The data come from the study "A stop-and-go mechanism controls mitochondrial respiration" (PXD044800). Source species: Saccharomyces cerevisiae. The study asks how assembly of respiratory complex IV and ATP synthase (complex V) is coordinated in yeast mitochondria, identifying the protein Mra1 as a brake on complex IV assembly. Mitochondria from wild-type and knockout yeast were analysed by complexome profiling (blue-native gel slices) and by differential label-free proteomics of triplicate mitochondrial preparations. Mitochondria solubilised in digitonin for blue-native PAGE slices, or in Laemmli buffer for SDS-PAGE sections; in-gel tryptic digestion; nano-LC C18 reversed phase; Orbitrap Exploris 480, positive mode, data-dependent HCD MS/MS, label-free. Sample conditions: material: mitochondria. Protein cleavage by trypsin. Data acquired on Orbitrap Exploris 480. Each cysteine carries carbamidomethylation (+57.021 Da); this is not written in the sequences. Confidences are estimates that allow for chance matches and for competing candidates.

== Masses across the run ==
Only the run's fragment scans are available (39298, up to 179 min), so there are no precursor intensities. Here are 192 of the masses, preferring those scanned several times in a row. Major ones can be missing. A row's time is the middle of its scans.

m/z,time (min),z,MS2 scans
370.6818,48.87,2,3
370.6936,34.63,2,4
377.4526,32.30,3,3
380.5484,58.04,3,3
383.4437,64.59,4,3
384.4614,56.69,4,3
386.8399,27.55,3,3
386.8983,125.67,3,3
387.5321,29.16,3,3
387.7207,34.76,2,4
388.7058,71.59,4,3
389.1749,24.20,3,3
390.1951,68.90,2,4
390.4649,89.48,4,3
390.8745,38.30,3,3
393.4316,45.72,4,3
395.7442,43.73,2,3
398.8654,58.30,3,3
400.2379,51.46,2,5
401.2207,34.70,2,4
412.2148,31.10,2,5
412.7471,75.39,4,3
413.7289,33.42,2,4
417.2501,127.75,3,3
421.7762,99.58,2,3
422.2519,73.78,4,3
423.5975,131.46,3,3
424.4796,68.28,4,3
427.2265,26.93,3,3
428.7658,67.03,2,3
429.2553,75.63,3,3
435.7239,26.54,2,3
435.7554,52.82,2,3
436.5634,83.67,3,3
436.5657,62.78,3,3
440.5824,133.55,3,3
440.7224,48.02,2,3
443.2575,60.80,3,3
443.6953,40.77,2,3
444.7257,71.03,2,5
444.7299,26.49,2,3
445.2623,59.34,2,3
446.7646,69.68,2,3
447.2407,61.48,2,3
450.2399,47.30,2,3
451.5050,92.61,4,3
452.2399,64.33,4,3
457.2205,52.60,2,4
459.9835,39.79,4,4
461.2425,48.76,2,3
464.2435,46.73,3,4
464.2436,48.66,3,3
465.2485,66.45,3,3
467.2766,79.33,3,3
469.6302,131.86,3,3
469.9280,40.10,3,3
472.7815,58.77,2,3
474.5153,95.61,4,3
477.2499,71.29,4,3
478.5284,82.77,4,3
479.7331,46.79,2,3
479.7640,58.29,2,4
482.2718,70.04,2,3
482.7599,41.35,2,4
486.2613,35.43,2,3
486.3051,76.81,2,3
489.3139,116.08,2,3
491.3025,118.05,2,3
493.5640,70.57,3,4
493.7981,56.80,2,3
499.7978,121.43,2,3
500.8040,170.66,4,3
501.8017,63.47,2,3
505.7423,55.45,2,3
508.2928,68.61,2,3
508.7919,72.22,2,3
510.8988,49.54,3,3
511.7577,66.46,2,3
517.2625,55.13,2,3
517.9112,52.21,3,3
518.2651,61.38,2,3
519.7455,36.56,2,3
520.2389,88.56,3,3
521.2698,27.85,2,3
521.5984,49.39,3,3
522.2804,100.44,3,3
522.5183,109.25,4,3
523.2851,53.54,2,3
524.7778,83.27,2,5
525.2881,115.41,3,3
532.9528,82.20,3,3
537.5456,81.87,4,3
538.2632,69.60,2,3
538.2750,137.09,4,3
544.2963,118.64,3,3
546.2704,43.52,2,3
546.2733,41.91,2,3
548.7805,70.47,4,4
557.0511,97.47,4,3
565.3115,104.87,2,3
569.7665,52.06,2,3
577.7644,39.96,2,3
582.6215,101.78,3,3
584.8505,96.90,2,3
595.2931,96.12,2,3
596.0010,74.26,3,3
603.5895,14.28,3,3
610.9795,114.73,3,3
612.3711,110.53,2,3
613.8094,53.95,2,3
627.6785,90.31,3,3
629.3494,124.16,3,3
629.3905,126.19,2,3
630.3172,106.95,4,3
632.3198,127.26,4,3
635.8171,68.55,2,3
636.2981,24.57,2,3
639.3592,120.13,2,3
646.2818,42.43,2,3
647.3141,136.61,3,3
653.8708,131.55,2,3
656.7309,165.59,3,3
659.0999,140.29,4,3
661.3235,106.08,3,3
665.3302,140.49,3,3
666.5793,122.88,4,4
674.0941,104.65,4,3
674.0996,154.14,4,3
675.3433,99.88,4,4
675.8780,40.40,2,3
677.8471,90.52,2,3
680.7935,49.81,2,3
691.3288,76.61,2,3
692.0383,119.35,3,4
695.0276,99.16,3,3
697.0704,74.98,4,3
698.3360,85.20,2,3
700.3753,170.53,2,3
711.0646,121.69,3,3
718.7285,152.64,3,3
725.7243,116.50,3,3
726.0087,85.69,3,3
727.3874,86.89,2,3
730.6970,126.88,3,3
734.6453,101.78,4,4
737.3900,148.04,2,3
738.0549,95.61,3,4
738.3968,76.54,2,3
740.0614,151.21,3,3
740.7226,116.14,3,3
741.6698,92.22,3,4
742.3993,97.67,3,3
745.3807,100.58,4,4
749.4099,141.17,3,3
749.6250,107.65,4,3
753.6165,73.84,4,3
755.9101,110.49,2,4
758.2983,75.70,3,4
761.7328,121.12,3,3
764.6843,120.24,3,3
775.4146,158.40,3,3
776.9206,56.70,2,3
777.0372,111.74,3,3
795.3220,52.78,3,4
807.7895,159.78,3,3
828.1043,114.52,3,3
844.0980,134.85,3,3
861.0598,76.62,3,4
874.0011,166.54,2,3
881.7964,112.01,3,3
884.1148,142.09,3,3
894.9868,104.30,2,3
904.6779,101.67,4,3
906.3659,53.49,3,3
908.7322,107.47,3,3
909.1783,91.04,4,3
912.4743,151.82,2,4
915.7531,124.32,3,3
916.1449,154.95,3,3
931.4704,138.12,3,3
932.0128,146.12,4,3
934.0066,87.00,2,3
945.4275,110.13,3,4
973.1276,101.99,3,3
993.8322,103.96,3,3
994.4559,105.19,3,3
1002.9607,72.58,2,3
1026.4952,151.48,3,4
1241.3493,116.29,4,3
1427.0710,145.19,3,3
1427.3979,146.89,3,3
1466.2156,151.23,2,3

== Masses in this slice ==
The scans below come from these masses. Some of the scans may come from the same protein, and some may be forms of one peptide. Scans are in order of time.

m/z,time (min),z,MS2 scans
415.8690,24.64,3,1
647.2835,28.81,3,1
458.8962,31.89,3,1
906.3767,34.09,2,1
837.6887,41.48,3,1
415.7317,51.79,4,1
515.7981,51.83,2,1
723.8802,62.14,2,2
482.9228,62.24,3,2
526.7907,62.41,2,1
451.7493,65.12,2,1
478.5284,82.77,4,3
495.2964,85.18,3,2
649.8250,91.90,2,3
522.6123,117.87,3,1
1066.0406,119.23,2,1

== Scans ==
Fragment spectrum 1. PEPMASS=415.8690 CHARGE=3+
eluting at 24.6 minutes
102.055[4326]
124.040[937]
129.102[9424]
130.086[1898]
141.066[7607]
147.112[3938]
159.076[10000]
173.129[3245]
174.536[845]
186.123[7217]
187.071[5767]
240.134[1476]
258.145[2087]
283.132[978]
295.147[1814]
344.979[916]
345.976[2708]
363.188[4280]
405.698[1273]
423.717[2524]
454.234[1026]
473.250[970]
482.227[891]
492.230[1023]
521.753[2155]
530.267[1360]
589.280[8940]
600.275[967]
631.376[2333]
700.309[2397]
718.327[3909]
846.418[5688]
Peaks accounted for: [(159.076, "a2"), (129.102, "y1-H2O"), (589.280, "y5"), (187.071, "b2"), (846.418, "y7"), (102.055, "E immonium"), (363.188, "y3"), (147.112, "y1"), (718.327, "y6"), (423.717, "y7 2+"), (700.309, "y6-H2O"), (521.753, "y9-NH3 2+"), (258.145, "y2-H2O"), (130.086, "y1-NH3"), (295.147, "y5 2+"), (530.267, "y9 2+"), (492.230, "y4"), (473.250, "y8 2+")]
Peptide: GENVKEPESEK
Reliability: almost certain

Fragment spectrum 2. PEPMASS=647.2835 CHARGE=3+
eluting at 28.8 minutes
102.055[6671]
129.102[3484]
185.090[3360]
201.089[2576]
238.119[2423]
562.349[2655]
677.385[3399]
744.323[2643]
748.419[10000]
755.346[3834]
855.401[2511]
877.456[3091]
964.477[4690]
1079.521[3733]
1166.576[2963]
Peaks accounted for: [(748.419, "y7"), (102.055, "a1"), (964.477, "y9"), (755.346, "y14 2+"), (1079.521, "y10"), (129.102, "y1-H2O"), (677.385, "y6"), (877.456, "y8"), (1166.576, "y11"), (562.349, "y5"), (201.089, "int. AE")]
Peptide: ETAENNDSDSEADTSVKK
Reliability: highly likely

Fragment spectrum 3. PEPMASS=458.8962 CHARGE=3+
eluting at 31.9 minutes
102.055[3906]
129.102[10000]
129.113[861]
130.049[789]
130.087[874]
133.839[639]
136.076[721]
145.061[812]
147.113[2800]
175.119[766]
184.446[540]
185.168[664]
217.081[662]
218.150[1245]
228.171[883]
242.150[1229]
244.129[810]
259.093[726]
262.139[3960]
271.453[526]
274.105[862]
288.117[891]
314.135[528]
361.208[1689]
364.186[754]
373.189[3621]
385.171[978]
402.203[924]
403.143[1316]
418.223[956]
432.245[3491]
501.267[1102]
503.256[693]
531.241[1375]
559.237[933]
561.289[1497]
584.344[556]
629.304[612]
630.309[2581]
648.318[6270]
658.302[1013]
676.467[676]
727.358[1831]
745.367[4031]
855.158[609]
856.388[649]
Peaks accounted for: [(129.102, "y1-H2O"), (648.318, "y6"), (745.367, "y7"), (262.139, "y2"), (102.055, "E immonium"), (373.189, "y7 2+"), (432.245, "y4"), (147.113, "y1"), (630.309, "b6"), (727.358, "b7"), (361.208, "y3"), (561.289, "y5"), (403.143, "int. SGEE"), (501.267, "b5"), (385.171, "int. PSEA"), (288.117, "int. SEA"), (228.171, "b2"), (130.087, "y1-NH3"), (274.105, "int. SGE"), (145.061, "int. SG"), (244.129, "y2-H2O"), (364.186, "b7 2+"), (259.093, "int. EE"), (217.081, "int. SE"), (629.304, "y12-H2O 2+"), (314.135, "int. EPS")]
Peptide: VKSGEEPSEAVDK
Reliability: almost certain

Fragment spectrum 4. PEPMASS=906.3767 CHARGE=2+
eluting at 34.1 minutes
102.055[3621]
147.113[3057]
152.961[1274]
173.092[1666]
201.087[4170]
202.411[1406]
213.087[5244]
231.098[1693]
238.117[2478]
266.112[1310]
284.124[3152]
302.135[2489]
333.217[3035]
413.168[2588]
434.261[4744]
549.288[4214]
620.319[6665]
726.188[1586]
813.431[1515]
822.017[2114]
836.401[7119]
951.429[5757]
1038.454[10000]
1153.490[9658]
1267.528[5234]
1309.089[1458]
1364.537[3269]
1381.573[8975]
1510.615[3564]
Against scan 2, this peptide measures about 128.09 Da lighter. Moved by the same mass: scan 2's y5 to 434.261 (y4 here), y6 to 549.288 (y5 here), y7 to 620.319 (y6 here), y9 to 836.401 (y8 here), y10 to 951.429 (y9 here).
Peaks accounted for: [(1038.454, "y10"), (1153.490, "y11"), (1381.573, "y13"), (836.401, "y8"), (620.319, "y6"), (951.429, "y9"), (213.087, "b2-H2O"), (1267.528, "y12"), (434.261, "y4"), (549.288, "y5"), (201.087, "int. AE"), (102.055, "a1"), (1510.615, "y14"), (1364.537, "y13-NH3"), (284.124, "b3-H2O"), (147.113, "y1"), (333.217, "y3"), (413.168, "b4-H2O"), (302.135, "b3"), (231.098, "b2"), (173.092, "int. TA")]
Peptide: ETAENNDSDSEADTSVK
Reliability: almost certain

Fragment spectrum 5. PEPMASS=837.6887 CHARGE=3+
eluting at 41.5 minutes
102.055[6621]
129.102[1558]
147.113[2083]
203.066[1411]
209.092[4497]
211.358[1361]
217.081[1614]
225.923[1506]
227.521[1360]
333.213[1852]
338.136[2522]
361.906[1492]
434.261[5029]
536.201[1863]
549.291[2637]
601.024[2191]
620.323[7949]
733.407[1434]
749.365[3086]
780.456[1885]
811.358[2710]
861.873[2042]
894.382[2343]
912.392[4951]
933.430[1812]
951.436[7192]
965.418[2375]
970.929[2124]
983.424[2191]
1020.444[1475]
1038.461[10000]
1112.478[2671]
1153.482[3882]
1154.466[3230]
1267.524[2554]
Relative to scan 4, the neutral mass is about 699.31 Da heavier. Recurring here: that scan's y3, y4, y5, y6, y9, y10, y11 and y12.
Peaks accounted for: [(1038.461, "y10"), (620.323, "y6"), (951.436, "y9"), (102.055, "a1"), (434.261, "y4"), (912.392, "b8-H2O"), (209.092, "b2-H2O"), (1153.482, "y11"), (749.365, "y7"), (1112.478, "b10-H2O"), (549.291, "y5"), (1267.524, "y12"), (338.136, "b3-H2O"), (983.424, "b9-H2O"), (147.113, "y1"), (333.213, "y3"), (217.081, "int. ES"), (129.102, "y1-H2O"), (1020.444, "y10-H2O"), (203.066, "int. DS")]
Peptide: EPESEKETAENNDSDSEADTSVK
Reliability: highly likely

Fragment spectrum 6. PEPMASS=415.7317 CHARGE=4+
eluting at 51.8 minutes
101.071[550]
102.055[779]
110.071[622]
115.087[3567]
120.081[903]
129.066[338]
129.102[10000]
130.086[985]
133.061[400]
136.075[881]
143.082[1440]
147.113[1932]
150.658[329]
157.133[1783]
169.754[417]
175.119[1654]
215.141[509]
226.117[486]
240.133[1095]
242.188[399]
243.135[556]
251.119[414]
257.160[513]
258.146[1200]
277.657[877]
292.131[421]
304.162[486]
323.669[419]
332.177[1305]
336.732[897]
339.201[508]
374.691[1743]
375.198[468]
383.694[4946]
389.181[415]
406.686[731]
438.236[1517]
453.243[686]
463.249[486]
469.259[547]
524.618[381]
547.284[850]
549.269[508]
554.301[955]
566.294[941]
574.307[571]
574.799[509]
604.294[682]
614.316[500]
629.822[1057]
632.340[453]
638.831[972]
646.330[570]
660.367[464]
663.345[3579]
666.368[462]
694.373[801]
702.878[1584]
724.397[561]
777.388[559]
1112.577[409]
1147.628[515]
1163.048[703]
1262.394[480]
Peaks accounted for: [(129.102, "y1-H2O"), (663.345, "y5"), (115.087, "a2"), (147.113, "y1"), (702.878, "y11 2+"), (438.236, "y3"), (143.082, "b2"), (332.177, "y5 2+"), (258.146, "y2-NH3"), (629.822, "y10-H2O 2+"), (130.086, "y1-NH3"), (638.831, "y10 2+"), (566.294, "y4"), (136.075, "Y immonium"), (694.373, "y11-NH3 2+"), (102.055, "E immonium"), (453.243, "y7 2+"), (574.307, "y9 2+"), (777.388, "y6"), (101.071, "Q immonium"), (257.160, "b5 2+"), (549.269, "y4-NH3"), (389.181, "int. PQY")]
Peptide: AAIKELEKNPQYQK
Reliability: almost certain

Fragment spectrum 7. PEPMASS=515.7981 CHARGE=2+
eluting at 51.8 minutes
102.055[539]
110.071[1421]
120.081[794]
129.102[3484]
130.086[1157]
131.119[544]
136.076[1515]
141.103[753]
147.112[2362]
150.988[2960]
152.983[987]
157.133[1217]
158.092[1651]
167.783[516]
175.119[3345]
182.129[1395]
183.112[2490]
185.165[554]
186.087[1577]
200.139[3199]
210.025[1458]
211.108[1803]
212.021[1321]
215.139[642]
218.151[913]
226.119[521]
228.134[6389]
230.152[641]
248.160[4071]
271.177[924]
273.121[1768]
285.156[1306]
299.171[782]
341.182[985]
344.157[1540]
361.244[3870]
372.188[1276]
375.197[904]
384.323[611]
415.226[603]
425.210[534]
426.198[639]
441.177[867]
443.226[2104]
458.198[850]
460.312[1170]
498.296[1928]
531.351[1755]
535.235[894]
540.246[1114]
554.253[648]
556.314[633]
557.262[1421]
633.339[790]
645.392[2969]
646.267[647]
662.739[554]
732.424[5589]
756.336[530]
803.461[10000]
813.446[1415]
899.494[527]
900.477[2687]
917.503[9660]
Peaks accounted for: [(803.461, "y8"), (917.503, "y9"), (228.134, "b2"), (732.424, "y7"), (248.160, "y2"), (361.244, "y3"), (129.102, "y1-H2O"), (200.139, "a2"), (645.392, "y6"), (900.477, "y9-NH3"), (147.112, "y1"), (211.108, "b2-NH3"), (273.121, "int. NAS"), (531.351, "y5"), (158.092, "int. NA-CO"), (186.087, "int. NA"), (344.157, "int. ASNA"), (285.156, "int. NAV"), (372.188, "int. SNAV"), (460.312, "y4"), (130.086, "y1-NH3"), (271.177, "a3"), (299.171, "b3"), (554.253, "b6-NH3"), (215.139, "int. IT"), (230.152, "y2-H2O"), (899.494, "y9-H2O")]
Peptide: INASNAVITK
Reliability: almost certain

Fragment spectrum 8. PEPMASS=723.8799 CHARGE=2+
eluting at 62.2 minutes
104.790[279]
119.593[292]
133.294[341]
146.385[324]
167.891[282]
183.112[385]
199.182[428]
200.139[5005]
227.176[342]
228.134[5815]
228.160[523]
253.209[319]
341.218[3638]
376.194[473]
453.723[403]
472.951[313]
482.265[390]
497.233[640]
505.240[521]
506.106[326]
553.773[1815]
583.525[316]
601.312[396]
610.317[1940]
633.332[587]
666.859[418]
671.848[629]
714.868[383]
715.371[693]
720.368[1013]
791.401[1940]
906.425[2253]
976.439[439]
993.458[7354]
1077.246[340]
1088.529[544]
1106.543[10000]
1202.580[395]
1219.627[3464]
Peaks accounted for: [(1106.543, "y10"), (993.458, "y9"), (228.134, "b2"), (200.139, "a2"), (341.218, "b3"), (1219.627, "y11"), (906.425, "y8"), (610.317, "y11 2+"), (791.401, "y7"), (553.773, "y10 2+"), (720.368, "y6"), (715.371, "prec-NH3 2+"), (497.233, "y9 2+"), (633.332, "y5"), (1088.529, "y10-H2O"), (505.240, "y4"), (376.194, "y3"), (976.439, "y9-NH3"), (199.182, "int. LI-CO"), (666.859, "y12 2+"), (601.312, "y11-H2O 2+"), (714.868, "prec-H2O 2+"), (227.176, "int. LI")]
Peptide: NLILSDASKENSR
Reliability: almost certain

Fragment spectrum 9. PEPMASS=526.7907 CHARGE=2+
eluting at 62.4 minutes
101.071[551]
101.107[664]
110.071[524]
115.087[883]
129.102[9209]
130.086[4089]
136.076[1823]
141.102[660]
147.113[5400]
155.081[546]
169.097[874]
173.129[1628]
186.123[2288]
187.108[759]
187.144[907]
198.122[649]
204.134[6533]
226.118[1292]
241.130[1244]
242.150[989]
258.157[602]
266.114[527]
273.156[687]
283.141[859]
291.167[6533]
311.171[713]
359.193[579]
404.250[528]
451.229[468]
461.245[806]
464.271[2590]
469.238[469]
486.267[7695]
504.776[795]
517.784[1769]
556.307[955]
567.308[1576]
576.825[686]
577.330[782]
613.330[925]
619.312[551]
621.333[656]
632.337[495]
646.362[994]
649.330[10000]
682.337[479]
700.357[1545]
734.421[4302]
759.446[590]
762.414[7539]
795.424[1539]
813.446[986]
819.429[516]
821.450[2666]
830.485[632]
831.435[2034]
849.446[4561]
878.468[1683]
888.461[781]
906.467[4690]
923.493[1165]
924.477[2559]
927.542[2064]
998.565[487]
Peaks accounted for: [(649.330, "b5"), (129.102, "y1-H2O"), (486.267, "b4"), (762.414, "b6"), (204.134, "y2"), (291.167, "y3"), (147.113, "y1"), (906.467, "b8"), (849.446, "b7"), (734.421, "a6"), (130.086, "y1-NH3"), (821.450, "a7"), (186.123, "y2-H2O"), (831.435, "b7-H2O"), (136.076, "Y immonium"), (517.784, "prec-H2O 2+"), (878.468, "a8"), (567.308, "y5"), (795.424, "y7"), (241.130, "b2-NH3"), (888.461, "b8-H2O"), (187.108, "y2-NH3"), (273.156, "y3-H2O"), (101.107, "K immonium"), (621.333, "a5"), (258.157, "b2"), (404.250, "y4"), (682.337, "y6"), (469.238, "b4-NH3")]
Peptide: TRLDYLSGK
Reliability: almost certain

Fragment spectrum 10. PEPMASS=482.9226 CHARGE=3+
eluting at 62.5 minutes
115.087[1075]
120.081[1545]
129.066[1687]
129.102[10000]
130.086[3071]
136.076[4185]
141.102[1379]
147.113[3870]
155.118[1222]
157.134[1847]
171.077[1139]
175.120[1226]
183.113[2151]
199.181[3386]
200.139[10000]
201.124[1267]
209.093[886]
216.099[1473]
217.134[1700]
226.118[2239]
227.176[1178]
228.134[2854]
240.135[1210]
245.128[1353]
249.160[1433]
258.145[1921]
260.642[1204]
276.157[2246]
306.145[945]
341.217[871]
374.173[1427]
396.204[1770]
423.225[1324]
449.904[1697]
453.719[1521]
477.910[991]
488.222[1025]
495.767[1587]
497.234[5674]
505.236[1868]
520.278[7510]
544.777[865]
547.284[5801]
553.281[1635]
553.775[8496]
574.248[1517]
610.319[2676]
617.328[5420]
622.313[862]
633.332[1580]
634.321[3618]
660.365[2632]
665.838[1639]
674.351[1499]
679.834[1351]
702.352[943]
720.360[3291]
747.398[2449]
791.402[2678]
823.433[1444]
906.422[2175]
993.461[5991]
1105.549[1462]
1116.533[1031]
Same neutral mass as scan 8, at another charge and at about the same time. Shared peaks include that scan's y5, y6, y7, y8, y9, y9 2+, y10 2+ and y11 2+.
Peaks accounted for: [(200.139, "a2"), (553.775, "y10 2+"), (993.461, "y9"), (497.234, "y9 2+"), (720.360, "y6"), (228.134, "b2"), (791.402, "y7"), (610.319, "y11 2+"), (906.422, "y8"), (505.236, "y4"), (396.204, "y7 2+"), (633.332, "y5"), (453.719, "y8 2+"), (245.128, "y2-NH3"), (175.120, "y1"), (702.352, "y6-H2O"), (341.217, "b3"), (544.777, "y10-H2O 2+")]
Peptide: NLILSDASKENSR
Reliability: almost certain
Probably mixed in: TNKDDKLNPFEK, charge 3, m/z 483.58; its peaks: y1 147.113, b2 216.099, y2 276.157, y3 423.225, y4 520.278, b5 574.248, y5 634.321, y9 1105.549

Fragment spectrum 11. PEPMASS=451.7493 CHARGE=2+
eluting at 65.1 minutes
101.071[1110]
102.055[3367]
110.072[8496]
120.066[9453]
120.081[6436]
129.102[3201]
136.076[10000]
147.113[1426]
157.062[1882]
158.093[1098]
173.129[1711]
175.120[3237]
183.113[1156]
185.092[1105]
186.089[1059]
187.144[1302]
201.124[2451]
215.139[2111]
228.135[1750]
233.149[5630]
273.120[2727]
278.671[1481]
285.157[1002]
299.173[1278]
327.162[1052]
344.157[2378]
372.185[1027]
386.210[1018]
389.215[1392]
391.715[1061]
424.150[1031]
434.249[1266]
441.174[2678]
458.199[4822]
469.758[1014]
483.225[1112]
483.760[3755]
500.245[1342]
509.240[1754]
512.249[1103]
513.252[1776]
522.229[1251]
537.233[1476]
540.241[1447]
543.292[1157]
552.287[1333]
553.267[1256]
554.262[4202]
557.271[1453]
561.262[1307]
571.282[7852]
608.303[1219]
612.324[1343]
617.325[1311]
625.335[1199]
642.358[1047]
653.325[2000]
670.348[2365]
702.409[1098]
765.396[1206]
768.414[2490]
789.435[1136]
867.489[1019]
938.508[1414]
Compared with scan 7, this peptide measures about 128.10 Da lighter. Recurring here: that scan's b2 and b3. Moved by the same mass: scan 7's y2 to 120.066 (y1 here), y3 to 233.149 (y2 here).
Peaks accounted for: [(120.066, "y1"), (571.282, "b6"), (233.149, "y2"), (554.262, "b6-NH3"), (102.055, "y1-H2O"), (273.120, "int. NAS"), (344.157, "int. ASNA"), (670.348, "b7"), (215.139, "y2-H2O"), (653.325, "b7-NH3"), (228.135, "b2"), (500.245, "b5"), (299.173, "b3"), (553.267, "b6-H2O"), (543.292, "a6"), (483.225, "b5-NH3"), (642.358, "a7"), (372.185, "int. SNAV"), (386.210, "b4"), (285.157, "int. NAV")]
Peptide: INASNAVIT
Reliability: almost certain

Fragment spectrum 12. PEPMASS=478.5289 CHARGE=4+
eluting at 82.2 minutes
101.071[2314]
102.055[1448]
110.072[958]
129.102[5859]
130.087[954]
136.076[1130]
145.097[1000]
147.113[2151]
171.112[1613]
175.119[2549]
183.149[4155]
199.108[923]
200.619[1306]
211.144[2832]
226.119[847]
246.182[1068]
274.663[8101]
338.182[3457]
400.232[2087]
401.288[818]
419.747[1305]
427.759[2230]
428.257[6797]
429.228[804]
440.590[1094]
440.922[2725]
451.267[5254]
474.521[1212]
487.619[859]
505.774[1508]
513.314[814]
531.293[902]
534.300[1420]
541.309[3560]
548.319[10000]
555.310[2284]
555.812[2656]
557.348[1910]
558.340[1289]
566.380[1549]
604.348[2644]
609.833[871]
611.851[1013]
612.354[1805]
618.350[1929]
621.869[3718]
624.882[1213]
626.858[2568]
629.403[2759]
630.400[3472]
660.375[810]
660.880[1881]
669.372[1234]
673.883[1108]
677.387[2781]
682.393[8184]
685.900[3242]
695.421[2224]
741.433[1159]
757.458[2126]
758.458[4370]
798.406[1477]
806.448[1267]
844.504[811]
Peaks accounted for: [(548.319, "y4"), (682.393, "b12 2+"), (274.663, "y4 2+"), (451.267, "y3"), (183.149, "int. PL-CO"), (621.869, "y10 2+"), (541.309, "b5"), (338.182, "y2"), (685.900, "y11 2+"), (211.144, "int. PL"), (677.387, "y11-NH3 2+"), (175.119, "y1"), (101.071, "Q immonium"), (618.350, "b11 2+"), (557.348, "y9 2+"), (798.406, "b7"), (102.055, "E immonium"), (534.300, "b9 2+"), (669.372, "b6"), (136.076, "Y immonium"), (673.883, "b12-NH3 2+"), (531.293, "y4-NH3"), (609.833, "b11-NH3 2+"), (487.619, "b13 3+"), (513.314, "a5"), (844.504, "y7")]
Peptide: DRGVLQEIRPAKPLYR
Reliability: almost certain

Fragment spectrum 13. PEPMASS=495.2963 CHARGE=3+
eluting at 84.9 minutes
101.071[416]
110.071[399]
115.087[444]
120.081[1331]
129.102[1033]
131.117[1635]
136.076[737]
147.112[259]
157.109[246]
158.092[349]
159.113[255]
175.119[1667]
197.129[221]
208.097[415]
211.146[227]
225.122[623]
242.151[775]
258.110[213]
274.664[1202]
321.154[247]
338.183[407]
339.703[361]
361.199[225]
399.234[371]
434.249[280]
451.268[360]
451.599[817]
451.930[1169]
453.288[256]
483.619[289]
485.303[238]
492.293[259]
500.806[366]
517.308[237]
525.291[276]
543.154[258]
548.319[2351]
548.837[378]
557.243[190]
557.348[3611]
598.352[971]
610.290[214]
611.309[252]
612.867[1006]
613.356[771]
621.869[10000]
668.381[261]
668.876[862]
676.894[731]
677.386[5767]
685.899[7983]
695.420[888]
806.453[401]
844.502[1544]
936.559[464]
Against scan 12, this peptide measures about 427.22 Da lighter. The peaks in common include that scan's y2, y3, y4, y4 2+, y7, y9 2+, y10 2+ and y11 2+. Shifted by that mass: scan 12's b6 to 242.151 (b2 here).
Peaks accounted for: [(621.869, "y10 2+"), (685.899, "y11 2+"), (677.386, "y11-NH3 2+"), (557.348, "y9 2+"), (548.319, "y4"), (175.119, "y1"), (844.502, "y7"), (274.664, "y4 2+"), (612.867, "y10-H2O 2+"), (242.151, "b2"), (613.356, "y10-NH3 2+"), (136.076, "Y immonium"), (676.894, "y11-H2O 2+"), (225.122, "b2-NH3"), (936.559, "b8"), (101.071, "Q immonium"), (338.183, "y2"), (548.837, "y9-NH3 2+"), (399.234, "int. EIR"), (500.806, "y8 2+"), (451.268, "y3"), (158.092, "y1-NH3"), (492.293, "y8-NH3 2+"), (321.154, "y2-NH3"), (157.109, "y1-H2O"), (517.308, "b9 2+"), (211.146, "int. PL"), (258.110, "int. QE")]
Peptide: LQEIRPAKPLYR
Reliability: almost certain

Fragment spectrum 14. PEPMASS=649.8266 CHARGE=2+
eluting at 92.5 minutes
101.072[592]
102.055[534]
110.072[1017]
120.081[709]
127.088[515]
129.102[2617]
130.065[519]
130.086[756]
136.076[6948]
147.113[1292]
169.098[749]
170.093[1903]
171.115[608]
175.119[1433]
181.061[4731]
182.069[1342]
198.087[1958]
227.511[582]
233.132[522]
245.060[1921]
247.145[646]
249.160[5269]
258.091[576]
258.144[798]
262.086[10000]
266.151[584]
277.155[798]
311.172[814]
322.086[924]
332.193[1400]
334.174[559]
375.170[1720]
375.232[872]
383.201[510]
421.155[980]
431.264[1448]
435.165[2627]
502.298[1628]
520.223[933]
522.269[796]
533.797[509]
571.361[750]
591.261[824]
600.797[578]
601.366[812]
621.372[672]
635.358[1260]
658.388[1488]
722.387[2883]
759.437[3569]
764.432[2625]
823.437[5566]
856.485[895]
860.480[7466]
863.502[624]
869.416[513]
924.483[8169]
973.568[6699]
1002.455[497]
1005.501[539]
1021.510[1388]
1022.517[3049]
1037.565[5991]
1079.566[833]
Peaks accounted for: [(262.086, "b2"), (924.483, "y8"), (860.480, "y8-CH4SO"), (973.568, "y9-CH4SO"), (1037.565, "y9"), (823.437, "y7"), (759.437, "y7-CH4SO"), (722.387, "y6"), (198.087, "b2-CH4SO"), (245.060, "b2-NH3"), (375.170, "b3"), (658.388, "y6-CH4SO"), (175.119, "y1"), (635.358, "y5"), (375.232, "y3"), (311.172, "b3-CH4SO"), (522.269, "y4"), (571.361, "y5-CH4SO")]
Peptide: NM[Oxidation]LTTSLM[Oxidation]SIR
Reliability: almost certain

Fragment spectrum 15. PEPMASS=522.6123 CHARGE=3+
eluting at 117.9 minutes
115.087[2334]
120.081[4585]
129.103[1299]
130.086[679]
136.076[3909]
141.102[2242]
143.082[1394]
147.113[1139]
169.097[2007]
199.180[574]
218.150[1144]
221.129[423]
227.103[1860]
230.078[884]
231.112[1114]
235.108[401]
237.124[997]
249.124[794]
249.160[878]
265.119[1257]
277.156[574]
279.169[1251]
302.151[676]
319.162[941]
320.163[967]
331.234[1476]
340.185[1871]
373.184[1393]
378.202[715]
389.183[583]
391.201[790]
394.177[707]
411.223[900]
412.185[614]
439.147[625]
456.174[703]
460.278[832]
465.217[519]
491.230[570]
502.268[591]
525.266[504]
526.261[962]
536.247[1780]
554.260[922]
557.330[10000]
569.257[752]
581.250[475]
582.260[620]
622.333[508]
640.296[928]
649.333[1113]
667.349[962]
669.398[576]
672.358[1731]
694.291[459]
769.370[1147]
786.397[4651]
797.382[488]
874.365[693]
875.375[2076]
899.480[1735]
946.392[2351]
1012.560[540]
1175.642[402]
Peaks accounted for: [(557.330, "y5"), (786.397, "y7"), (120.081, "F immonium"), (136.076, "Y immonium"), (115.087, "a2"), (340.185, "int. PEL"), (227.103, "int. PE"), (536.247, "b5-H2O"), (899.480, "y8"), (672.358, "y6"), (331.234, "y3"), (143.082, "b2"), (373.184, "b4-H2O"), (129.103, "y1-H2O"), (265.119, "int. TY"), (279.169, "y5 2+"), (769.370, "y7-NH3"), (218.150, "y2"), (147.113, "y1"), (231.112, "int. FT-H2O"), (649.333, "b6-H2O"), (237.124, "int. TY-CO"), (320.163, "int. AFT"), (667.349, "b6"), (554.260, "b5"), (411.223, "int. PELA"), (230.078, "int. ND"), (249.160, "int. YL-CO"), (460.278, "y4"), (249.124, "int. FT"), (391.201, "b4"), (378.202, "int. TYL"), (394.177, "int. FTY-H2O"), (456.174, "int. NDPE"), (130.086, "y1-NH3"), (302.151, "int. AFT-H2O"), (412.185, "int. FTY"), (277.156, "int. YL"), (1012.560, "y9"), (221.129, "int. FT-CO"), (1175.642, "y10")]
Peptide: AAFTYLINDPELAK
Reliability: almost certain

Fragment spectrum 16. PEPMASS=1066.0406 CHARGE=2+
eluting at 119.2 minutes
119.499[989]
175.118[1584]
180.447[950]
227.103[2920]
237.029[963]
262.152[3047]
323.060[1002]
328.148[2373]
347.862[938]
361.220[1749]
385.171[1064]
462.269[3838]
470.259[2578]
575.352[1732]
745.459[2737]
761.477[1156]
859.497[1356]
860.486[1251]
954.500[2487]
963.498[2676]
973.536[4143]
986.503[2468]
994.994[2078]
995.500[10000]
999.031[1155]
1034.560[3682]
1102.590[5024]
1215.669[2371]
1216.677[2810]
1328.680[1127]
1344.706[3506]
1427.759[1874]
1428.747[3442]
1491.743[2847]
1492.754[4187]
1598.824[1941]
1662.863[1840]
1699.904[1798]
Peaks accounted for: [(1102.590, "y10"), (1492.754, "y13 M+1"), (973.536, "y9"), (462.269, "y4"), (1344.706, "y12"), (262.152, "y2"), (227.103, "int. PE"), (1491.743, "y13"), (1216.677, "y11 M+1"), (745.459, "y7"), (986.503, "y18-NH3 2+"), (328.148, "int. PET"), (1215.669, "y11"), (994.994, "y18 2+"), (361.220, "y3"), (575.352, "y5"), (175.118, "y1"), (859.497, "y8"), (385.171, "int. PETG")]
Peptide: AAPETGIM[Oxidation]ELENNGLITVSR
Reliability: almost certain

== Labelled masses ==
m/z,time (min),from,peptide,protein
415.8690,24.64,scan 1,GENVKEPESEK,YME2
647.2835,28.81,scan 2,ETAENNDSDSEADTSVKK,YME2
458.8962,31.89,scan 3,VKSGEEPSEAVDK,YME2
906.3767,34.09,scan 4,ETAENNDSDSEADTSVK,YME2
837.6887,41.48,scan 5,EPESEKETAENNDSDSEADTSVK,YME2
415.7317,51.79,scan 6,AAIKELEKNPQYQK,MMT1
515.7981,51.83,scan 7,INASNAVITK,YME2
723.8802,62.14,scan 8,NLILSDASKENSR,YME2
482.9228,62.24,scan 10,NLILSDASKENSR,YME2
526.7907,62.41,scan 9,TRLDYLSGK,YME2
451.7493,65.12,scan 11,INASNAVIT,YME2
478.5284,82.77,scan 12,DRGVLQEIRPAKPLYR,YME2
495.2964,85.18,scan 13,LQEIRPAKPLYR,YME2
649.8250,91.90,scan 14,NM[Oxidation]LTTSLM[Oxidation]SIR,YME2
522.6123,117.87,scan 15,AAFTYLINDPELAK,YME2
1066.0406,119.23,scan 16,AAPETGIM[Oxidation]ELENNGLITVSR,YME2

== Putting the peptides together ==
- Scans 1, 2, 3, 4, 5, 7, 8, 9, 10, 11, 12, 13, 14, 15 and 16: 14 peptides of Mitochondrial escape protein 2 (YME2, P32843). These scans cover residues 473-483, 577-589, 608-636, 670-682, 734-783 and 822-840 of its 850 residues.